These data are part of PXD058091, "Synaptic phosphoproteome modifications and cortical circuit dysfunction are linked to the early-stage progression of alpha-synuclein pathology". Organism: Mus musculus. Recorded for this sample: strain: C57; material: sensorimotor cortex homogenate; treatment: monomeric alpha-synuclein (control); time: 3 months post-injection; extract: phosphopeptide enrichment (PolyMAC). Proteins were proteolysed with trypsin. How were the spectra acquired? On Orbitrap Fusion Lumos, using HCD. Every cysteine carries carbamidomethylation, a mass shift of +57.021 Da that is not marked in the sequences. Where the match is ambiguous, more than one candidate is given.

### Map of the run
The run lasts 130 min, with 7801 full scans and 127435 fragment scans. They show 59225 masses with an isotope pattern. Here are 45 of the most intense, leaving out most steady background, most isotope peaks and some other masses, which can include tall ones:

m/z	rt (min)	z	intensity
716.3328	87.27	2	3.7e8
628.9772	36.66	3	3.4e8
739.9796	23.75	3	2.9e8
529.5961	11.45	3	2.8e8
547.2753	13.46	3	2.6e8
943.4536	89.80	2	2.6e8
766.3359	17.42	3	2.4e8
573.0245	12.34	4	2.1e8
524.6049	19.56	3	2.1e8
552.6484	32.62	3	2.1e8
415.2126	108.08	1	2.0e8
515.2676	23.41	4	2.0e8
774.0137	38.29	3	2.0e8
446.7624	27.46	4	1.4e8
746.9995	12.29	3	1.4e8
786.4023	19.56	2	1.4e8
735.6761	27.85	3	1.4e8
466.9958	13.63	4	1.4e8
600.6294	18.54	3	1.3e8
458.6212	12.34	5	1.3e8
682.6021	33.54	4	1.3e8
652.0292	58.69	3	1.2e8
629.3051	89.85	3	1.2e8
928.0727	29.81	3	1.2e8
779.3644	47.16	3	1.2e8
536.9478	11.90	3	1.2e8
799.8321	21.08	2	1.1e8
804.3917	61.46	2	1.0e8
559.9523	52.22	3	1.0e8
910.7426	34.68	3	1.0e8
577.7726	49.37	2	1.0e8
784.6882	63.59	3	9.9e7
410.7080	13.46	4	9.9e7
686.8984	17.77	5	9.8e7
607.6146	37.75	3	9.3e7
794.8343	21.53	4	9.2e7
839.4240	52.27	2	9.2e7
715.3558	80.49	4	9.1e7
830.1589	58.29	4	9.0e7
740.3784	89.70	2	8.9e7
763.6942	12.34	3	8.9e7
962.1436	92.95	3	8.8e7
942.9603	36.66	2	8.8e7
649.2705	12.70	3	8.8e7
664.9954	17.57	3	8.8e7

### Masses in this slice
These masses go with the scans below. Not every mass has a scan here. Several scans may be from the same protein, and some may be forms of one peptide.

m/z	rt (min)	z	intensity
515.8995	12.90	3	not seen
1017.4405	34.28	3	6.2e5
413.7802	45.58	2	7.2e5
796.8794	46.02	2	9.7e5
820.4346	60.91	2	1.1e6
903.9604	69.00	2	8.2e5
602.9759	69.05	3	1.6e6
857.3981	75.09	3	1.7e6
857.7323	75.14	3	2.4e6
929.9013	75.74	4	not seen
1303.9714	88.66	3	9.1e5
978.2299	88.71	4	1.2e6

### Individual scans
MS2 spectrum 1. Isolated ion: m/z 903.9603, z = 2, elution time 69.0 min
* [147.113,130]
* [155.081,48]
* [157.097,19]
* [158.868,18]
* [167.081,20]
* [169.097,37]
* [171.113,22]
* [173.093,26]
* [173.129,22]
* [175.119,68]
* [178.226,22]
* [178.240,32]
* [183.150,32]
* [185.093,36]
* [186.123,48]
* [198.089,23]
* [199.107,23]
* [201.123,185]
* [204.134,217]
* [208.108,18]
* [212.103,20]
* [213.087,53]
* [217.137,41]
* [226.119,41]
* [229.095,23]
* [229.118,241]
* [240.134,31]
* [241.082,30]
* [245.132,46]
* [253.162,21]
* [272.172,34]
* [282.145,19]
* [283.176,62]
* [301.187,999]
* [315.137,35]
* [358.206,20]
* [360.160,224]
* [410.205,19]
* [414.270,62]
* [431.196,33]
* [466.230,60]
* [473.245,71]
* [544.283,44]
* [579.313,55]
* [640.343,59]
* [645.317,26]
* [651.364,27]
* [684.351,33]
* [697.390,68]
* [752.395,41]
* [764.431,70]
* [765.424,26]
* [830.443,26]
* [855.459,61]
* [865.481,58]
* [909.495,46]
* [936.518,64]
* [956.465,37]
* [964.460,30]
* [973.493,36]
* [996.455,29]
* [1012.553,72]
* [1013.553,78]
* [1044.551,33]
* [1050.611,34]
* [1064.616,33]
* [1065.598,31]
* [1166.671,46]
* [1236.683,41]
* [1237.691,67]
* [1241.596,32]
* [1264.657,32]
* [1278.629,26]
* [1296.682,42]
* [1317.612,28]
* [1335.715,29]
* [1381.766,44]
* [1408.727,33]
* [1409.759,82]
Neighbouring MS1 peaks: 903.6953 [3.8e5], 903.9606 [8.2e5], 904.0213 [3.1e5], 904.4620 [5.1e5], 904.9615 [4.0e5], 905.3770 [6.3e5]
Fragment matches: 147.11 y(1) | 204.13 y(2) | 301.19 y(3) | 414.27 y(4) | 697.39 y(7) | 229.12 b(2) | 360.16 b(3) | 473.25 b(4) | 544.28 b(5) | 830.44 b(8) | 186.12 y(2)-H2O | 283.18 y(3)-H2O | 1064.62 y(11)-H3PO4 | 1236.68 y(13)-H3PO4 | 1012.55 b(10)-H3PO4 | 201.12 a(2) | 155.08 int PG | 173.09 int AT | 185.09 int PD-CO | 213.09 int PD | 217.14 int IM-CO | 245.13 int IM | 358.21 int ATGK | 1013.55 b(10)-H3PO4 13C
Interpretation: DIMLATGKLS[Phospho]PDAIPGK, very strong, 98%
Source protein: Fatty acid synthase (Fasn, P19096)

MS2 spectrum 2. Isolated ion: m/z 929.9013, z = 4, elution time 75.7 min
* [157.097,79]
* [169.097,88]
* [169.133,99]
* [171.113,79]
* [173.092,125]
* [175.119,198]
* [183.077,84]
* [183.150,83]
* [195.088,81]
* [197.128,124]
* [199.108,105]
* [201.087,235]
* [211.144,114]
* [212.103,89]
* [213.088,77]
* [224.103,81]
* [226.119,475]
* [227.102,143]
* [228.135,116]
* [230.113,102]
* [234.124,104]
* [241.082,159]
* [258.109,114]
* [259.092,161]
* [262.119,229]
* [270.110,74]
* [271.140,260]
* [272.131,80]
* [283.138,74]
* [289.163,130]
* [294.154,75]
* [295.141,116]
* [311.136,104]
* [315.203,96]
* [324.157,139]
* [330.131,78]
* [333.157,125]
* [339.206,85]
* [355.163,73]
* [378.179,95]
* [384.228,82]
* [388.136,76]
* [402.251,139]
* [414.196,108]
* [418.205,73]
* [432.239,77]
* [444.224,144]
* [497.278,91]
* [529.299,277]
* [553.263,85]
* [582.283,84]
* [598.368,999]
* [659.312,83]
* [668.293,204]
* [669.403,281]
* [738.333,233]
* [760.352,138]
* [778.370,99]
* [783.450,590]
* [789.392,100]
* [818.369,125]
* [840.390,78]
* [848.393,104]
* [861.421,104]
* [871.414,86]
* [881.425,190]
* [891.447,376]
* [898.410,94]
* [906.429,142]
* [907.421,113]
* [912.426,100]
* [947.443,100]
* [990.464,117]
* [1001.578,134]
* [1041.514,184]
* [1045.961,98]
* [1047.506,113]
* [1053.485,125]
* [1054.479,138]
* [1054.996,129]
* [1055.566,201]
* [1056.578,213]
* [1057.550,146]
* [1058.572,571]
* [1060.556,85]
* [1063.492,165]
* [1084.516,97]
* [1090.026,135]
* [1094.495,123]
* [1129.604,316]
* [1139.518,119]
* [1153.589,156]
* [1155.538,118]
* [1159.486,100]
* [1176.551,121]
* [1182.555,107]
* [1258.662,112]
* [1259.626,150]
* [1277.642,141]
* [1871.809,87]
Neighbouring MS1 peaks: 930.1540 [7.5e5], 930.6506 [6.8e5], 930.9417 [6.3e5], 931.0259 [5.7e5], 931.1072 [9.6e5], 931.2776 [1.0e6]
Fragment matches: 175.12 y(1) | 289.16 y(2) | 402.25 y(3) | 598.37 y(5) | 669.40 y(6) | 783.45 y(7) | 1058.57 y(10) | 1129.60 y(11) | 1258.66 y(12) | 157.10 b(2) | 271.14 b(3) | 418.21 b(4) | 272.13 y(2)-NH3 | 258.11 int EAG | 283.14 int NAP | 330.13 int AEE | 333.16 int NFA | 388.14 int EEE
Interpretation: GVNFAEEPMRSDS[Phospho]ENGEEEEAAEAGAFNAPVINR, weak, 45%; else GVNFAEEPMRS[Phospho]DSENGEEEEAAEAGAFNAPVINR, weak, 40%
These differ only in where the modification sits.
Source protein: cAMP-dependent protein kinase type II-beta regulatory subunit (Prkar2b, P31324)

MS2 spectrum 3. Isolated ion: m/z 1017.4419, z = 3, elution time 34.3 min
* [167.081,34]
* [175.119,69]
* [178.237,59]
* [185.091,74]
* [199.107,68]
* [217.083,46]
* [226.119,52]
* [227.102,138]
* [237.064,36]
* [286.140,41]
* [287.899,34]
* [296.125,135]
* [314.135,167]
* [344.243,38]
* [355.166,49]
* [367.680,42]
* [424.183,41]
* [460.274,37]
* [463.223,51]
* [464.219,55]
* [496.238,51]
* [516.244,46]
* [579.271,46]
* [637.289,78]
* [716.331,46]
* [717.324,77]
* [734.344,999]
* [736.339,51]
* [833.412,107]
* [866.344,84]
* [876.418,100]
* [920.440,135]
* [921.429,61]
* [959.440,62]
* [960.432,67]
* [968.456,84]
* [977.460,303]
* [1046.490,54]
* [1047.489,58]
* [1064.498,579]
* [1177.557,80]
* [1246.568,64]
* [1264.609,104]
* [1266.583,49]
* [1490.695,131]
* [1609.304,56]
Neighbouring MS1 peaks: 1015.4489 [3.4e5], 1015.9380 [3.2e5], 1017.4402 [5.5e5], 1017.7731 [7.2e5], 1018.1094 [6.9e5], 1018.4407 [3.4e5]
Fragment matches: 175.12 y(1) | 463.22 y(5) | 637.29 y(7) | 734.34 y(8) | 367.68 y(8)²⁺ | 833.41 y(9) | 920.44 y(10) | 977.46 y(11) | 1064.50 y(12) | 1264.61 y(14) | 1490.70 y(16) | 716.33 y(8)-H2O | 717.32 y(8)-NH3 | 959.44 y(11)-H2O | 960.43 y(11)-NH3 | 1046.49 y(12)-H2O | 1047.49 y(12)-NH3 | 355.17 b(3)-H2O | 314.14 b(6)-NH3²⁺ | 217.08 a(2) | 167.08 int SP-H2O | 185.09 int SP | 199.11 int PE-CO | 227.10 int PE
Interpretation: EDKSPSEESTTTTS[Phospho]PESISGSVPSSGSSGR, very weak, 30%; else EDKS[Phospho]PSEESTTTTSPESISGSVPSSGSSGR, very weak, 30%; else EDKSPS[Phospho]EESTTTTSPESISGSVPSSGSSGR, very weak, 10%; else EDKSPSEES[Phospho]TTTTSPESISGSVPSSGSSGR, very weak, 5%
These differ only in where the modification sits.
Source protein: UV excision repair protein RAD23 homolog A (Rad23a, P54726), if the peptide is right

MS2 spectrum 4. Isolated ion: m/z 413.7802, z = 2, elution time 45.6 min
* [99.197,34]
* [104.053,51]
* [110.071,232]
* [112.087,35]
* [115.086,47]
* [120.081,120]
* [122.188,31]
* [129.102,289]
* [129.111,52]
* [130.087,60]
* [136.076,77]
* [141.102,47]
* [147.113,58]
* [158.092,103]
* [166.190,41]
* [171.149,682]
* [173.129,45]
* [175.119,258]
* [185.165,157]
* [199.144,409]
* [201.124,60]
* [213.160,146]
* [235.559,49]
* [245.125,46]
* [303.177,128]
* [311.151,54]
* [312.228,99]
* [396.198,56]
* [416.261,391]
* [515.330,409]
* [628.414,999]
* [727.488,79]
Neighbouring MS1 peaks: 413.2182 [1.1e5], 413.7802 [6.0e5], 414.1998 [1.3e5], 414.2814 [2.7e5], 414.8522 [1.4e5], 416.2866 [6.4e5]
Fragment matches: 175.12 y(1) | 303.18 y(3) | 416.26 y(4) | 515.33 y(5) | 628.41 y(6) | 727.49 y(7) | 199.14 b(2) | 312.23 b(3) | 158.09 y(1)-NH3 | 171.15 a(2) | 185.17 int VL-CO | 213.16 int VL | 112.09 R-NH3 immonium
Interpretation: VVLVLAGR, strong, 95%
Source protein: Large ribosomal subunit protein eL27 (Rpl27, P61358)

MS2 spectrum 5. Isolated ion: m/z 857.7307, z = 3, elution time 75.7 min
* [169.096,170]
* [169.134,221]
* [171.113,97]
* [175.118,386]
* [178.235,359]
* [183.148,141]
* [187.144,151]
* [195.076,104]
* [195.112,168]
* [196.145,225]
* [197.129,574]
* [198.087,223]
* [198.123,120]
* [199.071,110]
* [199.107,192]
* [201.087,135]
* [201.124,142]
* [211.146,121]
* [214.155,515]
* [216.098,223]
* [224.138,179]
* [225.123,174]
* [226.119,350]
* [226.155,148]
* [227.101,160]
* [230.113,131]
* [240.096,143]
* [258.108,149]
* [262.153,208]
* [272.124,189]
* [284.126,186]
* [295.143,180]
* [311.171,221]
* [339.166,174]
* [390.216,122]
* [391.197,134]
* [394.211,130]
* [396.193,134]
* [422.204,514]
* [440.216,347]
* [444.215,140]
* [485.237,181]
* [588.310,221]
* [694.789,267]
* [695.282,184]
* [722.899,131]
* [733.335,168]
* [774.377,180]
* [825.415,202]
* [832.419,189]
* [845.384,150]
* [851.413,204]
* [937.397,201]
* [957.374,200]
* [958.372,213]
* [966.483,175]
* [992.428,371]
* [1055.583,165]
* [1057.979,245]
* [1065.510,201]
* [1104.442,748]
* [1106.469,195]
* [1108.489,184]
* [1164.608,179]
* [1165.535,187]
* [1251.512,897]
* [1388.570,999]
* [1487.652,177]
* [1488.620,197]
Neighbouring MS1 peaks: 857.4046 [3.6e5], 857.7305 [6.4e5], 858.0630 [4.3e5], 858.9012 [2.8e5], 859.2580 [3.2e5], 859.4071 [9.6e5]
Fragment matches: 175.12 y(1) | 262.15 y(2) | 391.20 y(3) | 957.37 y(7) | 1104.44 y(8) | 1251.51 y(9) | 1388.57 y(10) | 694.79 y(10)²⁺ | 1487.65 y(11) | 937.40 y(15)²⁺ | 1057.98 y(17)²⁺ | 1108.49 y(18)²⁺ | 992.43 y(16)-H2O²⁺ | 224.14 b(2)-H2O | 225.12 b(2)-NH3 | 339.17 b(3)-NH3 | 440.22 b(4)-NH3 | 214.16 a(2) | 272.12 int AEA | 958.37 y(7) 13C
Interpretation: QLNTIQN[Deamidated]AEAVHFFCNYEESR, moderate, 80%; else QLNTIQNAEAVHFFCNYEESR selected as M+1, very weak, 5%
The 1 Da shift has two readings: isotope or deamidation.
Source protein: 4-aminobutyrate aminotransferase, mitochondrial (Abat, P61922)

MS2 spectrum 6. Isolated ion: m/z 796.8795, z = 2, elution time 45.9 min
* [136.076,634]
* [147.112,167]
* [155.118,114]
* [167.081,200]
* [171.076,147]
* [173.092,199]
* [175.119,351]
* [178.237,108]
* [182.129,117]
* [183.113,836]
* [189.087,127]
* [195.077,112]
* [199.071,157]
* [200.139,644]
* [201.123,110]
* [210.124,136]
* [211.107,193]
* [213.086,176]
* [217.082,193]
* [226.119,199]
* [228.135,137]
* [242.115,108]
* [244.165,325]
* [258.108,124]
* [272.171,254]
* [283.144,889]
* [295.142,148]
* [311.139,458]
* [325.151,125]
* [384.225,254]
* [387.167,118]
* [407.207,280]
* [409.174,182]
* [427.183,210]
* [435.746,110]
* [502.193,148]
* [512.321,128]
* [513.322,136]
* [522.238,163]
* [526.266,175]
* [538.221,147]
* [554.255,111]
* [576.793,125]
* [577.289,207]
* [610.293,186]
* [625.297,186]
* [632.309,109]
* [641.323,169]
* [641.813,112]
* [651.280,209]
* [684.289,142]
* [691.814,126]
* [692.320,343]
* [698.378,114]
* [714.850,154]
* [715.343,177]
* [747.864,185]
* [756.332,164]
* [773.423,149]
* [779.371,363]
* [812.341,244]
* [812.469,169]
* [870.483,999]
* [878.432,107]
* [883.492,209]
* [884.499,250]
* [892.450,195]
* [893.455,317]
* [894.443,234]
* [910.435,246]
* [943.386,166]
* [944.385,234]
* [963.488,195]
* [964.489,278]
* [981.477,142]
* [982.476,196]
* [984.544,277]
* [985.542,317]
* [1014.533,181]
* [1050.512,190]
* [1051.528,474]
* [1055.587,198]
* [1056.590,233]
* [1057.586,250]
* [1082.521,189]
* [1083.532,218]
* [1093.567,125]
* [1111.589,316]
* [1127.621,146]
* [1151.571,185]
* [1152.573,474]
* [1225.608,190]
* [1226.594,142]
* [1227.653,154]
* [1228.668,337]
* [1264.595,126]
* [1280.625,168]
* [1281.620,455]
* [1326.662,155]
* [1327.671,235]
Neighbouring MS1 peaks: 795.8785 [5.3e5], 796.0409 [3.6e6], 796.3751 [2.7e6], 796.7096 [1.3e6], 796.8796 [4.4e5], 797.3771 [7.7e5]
Fragment matches: 175.12 y(1) | 272.17 y(2) | 773.42 y(6) | 870.48 y(7) | 435.75 y(7)²⁺ | 1014.53 y(9) | 1111.59 y(10) | 625.30 b(8)-H3PO4 | 136.08 Y immonium
Interpretation: AGSVS[Phospho]PGSPPYLQPR, strong, 85%; else AGS[Phospho]VSPGSPPYLQPR, very weak, 10%
These differ only in where the modification sits.
Source protein: Tensin-2 (Tns2, Q8CGB6)

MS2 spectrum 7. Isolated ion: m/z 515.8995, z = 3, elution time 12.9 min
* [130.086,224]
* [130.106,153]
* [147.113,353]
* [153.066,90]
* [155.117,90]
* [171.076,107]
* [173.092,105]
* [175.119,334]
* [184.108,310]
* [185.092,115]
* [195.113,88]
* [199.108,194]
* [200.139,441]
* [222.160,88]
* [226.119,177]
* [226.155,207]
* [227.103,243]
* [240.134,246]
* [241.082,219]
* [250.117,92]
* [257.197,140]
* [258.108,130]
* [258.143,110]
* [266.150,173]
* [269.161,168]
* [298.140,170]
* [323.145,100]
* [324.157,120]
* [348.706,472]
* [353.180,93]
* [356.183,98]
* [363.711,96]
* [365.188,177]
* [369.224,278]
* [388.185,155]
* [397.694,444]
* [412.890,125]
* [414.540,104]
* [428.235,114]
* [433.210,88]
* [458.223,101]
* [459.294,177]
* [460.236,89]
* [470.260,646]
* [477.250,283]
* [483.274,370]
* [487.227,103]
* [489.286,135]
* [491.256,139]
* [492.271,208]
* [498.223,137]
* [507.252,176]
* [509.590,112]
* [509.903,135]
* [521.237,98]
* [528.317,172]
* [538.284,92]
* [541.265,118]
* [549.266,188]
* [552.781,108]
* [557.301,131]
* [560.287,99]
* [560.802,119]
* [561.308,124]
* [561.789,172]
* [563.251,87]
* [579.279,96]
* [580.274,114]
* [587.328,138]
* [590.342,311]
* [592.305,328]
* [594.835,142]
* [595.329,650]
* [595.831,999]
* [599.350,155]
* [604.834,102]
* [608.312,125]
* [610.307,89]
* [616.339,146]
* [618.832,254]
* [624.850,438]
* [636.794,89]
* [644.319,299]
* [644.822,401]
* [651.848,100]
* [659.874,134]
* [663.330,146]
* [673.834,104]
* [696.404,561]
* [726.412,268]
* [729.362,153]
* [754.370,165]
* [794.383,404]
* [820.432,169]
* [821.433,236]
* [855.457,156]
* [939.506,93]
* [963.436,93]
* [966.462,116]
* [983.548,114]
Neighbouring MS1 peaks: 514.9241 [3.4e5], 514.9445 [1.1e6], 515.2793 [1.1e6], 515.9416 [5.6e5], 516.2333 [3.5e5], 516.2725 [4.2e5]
Fragment matches: 175.12 y(1) | 491.26 y(5) | 592.31 y(6) | 729.36 y(7) | 365.19 y(7)²⁺ | 939.51 y(9) | 470.26 y(9)²⁺ | 356.18 y(7)-H2O²⁺ | 561.79 y(11)-H3PO4²⁺ | 171.08 b(2)-H2O | 509.90 parent-H2O³⁺
Interpretation: STHNS[Phospho]PIHTATGSR, strong, 85%
Source protein: C2 domain-containing protein 5 (C2cd5, A0A0N4SW93)

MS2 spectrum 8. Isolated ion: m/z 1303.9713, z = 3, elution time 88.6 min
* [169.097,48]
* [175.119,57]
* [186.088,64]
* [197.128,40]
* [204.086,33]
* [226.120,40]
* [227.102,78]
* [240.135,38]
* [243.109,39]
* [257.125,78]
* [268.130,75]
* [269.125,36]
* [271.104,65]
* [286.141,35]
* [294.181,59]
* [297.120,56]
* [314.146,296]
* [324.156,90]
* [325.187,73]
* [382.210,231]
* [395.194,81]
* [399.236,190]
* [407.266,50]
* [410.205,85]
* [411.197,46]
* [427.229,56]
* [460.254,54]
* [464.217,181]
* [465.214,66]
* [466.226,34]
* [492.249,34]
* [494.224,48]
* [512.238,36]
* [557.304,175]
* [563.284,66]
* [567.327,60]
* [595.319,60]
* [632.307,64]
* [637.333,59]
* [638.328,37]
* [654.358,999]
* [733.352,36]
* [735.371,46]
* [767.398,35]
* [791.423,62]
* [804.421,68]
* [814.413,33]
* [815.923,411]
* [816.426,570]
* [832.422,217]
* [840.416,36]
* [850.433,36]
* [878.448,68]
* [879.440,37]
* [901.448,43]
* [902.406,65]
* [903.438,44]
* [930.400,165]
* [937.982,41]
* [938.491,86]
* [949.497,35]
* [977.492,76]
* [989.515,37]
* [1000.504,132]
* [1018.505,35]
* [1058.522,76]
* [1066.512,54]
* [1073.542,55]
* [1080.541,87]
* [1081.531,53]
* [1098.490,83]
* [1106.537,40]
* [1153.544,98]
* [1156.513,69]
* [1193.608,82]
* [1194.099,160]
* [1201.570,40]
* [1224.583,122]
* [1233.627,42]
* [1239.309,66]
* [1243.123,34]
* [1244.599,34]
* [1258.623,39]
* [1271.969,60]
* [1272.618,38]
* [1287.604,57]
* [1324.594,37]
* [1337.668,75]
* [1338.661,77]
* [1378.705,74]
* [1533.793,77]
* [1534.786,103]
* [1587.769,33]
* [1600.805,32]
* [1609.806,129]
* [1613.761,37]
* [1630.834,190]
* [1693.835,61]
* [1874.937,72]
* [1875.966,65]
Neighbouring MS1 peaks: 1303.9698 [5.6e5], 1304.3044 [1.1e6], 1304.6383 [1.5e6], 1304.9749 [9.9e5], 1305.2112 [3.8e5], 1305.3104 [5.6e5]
Fragment matches: 175.12 y(1) | 460.25 y(4) | 557.30 y(5) | 654.36 y(6) | 791.42 y(7) | 878.45 y(8) | 1066.51 y(10) | 1153.54 y(11) | 1224.58 y(12) | 1337.67 y(13) | 1533.79 y(15) | 767.40 y(15)²⁺ | 1630.83 y(16) | 815.92 y(16)²⁺ | 1874.94 y(18) | 937.98 y(18)²⁺ | 1080.54 y(21)²⁺ | 1193.61 y(23)²⁺ | 1243.12 y(24)²⁺ | 1693.84 y(33)²⁺ | 257.13 b(3) | 314.15 b(4) | 427.23 b(5) | 595.32 b(7) | 989.52 b(11) | 1156.51 b(12) | 637.33 y(6)-NH3 | 297.12 b(4)-NH3 | 410.21 b(5)-NH3 | 901.45 b(10)-NH3 | 1058.52 b(12)-H3PO4 | 399.24 a(5) | 567.33 a(7) | 169.10 int PA | 186.09 int GQ | 197.13 int VP | 227.10 int PE | 243.11 int GQG | 268.13 int PST-H2O | 286.14 int PST | 294.18 int PPV | 324.16 int PPE | 395.19 int APPE | 407.27 int PPVL | 492.25 int PAPPE | 512.24 int PEPST | 563.28 int PAPPEA | 816.43 y(16)²⁺ 13C | 938.49 y(18)²⁺ 13C | 1338.66 y(13) 13C | 1534.79 y(15) 13C
Interpretation: AGQGIPAPPEAS[Phospho]PTAVPEPSTPFPPVLASGMSHPPPTSR, strong, 95%
Source protein: UV excision repair protein RAD23 homolog A (Rad23a, P54726)

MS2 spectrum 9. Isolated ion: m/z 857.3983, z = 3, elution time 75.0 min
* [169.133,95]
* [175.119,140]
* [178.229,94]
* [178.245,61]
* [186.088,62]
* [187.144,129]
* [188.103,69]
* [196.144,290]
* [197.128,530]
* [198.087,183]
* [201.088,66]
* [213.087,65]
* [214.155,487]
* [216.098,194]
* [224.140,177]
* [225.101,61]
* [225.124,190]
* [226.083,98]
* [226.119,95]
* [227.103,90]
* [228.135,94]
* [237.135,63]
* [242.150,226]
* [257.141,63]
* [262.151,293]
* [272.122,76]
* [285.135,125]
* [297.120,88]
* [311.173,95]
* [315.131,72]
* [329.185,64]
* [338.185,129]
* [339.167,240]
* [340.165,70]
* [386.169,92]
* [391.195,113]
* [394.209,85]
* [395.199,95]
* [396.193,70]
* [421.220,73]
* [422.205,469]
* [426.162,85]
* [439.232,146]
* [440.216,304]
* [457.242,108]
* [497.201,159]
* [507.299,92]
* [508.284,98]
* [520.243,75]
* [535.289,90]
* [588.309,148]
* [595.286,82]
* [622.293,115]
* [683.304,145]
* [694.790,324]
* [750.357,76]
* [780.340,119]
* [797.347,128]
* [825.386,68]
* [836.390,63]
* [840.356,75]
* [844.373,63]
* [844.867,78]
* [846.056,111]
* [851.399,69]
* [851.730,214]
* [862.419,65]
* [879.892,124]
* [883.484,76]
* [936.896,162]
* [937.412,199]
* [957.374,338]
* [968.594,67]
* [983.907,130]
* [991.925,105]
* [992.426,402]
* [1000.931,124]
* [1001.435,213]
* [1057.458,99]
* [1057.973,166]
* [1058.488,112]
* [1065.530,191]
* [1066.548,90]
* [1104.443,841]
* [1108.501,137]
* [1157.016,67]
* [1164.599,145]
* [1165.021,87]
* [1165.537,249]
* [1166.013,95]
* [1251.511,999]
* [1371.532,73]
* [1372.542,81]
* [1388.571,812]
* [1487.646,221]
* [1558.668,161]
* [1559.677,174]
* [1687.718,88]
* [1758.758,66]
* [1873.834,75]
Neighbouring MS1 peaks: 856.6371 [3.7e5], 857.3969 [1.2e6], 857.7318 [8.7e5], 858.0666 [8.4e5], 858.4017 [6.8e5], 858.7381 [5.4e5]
Fragment matches: 175.12 y(1) | 262.15 y(2) | 391.20 y(3) | 520.24 y(4) | 683.30 y(5) | 797.35 y(6) | 957.37 y(7) | 1104.44 y(8) | 1251.51 y(9) | 1388.57 y(10) | 694.79 y(10)²⁺ | 1487.65 y(11) | 1558.67 y(12) | 1687.72 y(13) | 1758.76 y(14) | 879.89 y(14)²⁺ | 936.90 y(15)²⁺ | 1000.93 y(16)²⁺ | 1165.02 y(19)²⁺ | 242.15 b(2) | 457.24 b(4) | 1371.53 y(10)-NH3 | 991.93 y(16)-H2O²⁺ | 992.43 y(16)-NH3²⁺ | 224.14 b(2)-H2O | 225.12 b(2)-NH3 | 338.19 b(3)-H2O | 339.17 b(3)-NH3 | 439.23 b(4)-H2O | 440.22 b(4)-NH3 | 1065.53 b(10)-H2O | 1164.60 b(11)-H2O | 214.16 a(2) | 851.40 parent-H2O³⁺ | 851.73 parent-NH3³⁺ | 186.09 int NA | 188.10 int NT-CO | 198.09 int NT-H2O | 201.09 int AE | 216.10 int NT | 228.14 int LN | 237.14 int VH | 257.14 int HF-CO | 272.12 int AEA | 285.14 int HF | 297.12 int NAE-H2O | 311.17 int LNT-H2O | 315.13 int NAE | 329.19 int LNT | 386.17 int NAEA | 1001.44 y(16)²⁺ 13C | 1372.54 y(10)-NH3 13C | 1559.68 y(12) 13C
Interpretation: QLNTIQNAEAVHFFCNYEESR, very strong, 99%
Source protein: 4-aminobutyrate aminotransferase, mitochondrial (Abat, P61922)

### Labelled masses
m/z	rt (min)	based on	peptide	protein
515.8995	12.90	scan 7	STHNS[Phospho]PIHTATGSR	C2cd5
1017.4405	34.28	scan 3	EDKSPSEESTTTTS[Phospho]PESISGSVPSSGSSGR (only a guess)	Rad23a, if the peptide is right
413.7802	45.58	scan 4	VVLVLAGR	Rpl27
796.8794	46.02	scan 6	AGSVS[Phospho]PGSPPYLQPR (site uncertain)	Tns2
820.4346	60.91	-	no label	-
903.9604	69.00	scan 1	DIMLATGKLS[Phospho]PDAIPGK	Fasn
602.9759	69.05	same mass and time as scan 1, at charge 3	DIMLATGKLS[Phospho]PDAIPGK	Fasn
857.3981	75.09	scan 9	QLNTIQNAEAVHFFCNYEESR	Abat
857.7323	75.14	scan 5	QLNTIQN[Deamidated]AEAVHFFCNYEESR (uncertain)	Abat
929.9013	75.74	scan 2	GVNFAEEPMRSDS[Phospho]ENGEEEEAAEAGAFNAPVINR (site uncertain)	Prkar2b
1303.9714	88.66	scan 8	AGQGIPAPPEAS[Phospho]PTAVPEPSTPFPPVLASGMSHPPPTSR	Rad23a
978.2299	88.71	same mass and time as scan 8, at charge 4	AGQGIPAPPEAS[Phospho]PTAVPEPSTPFPPVLASGMSHPPPTSR	Rad23a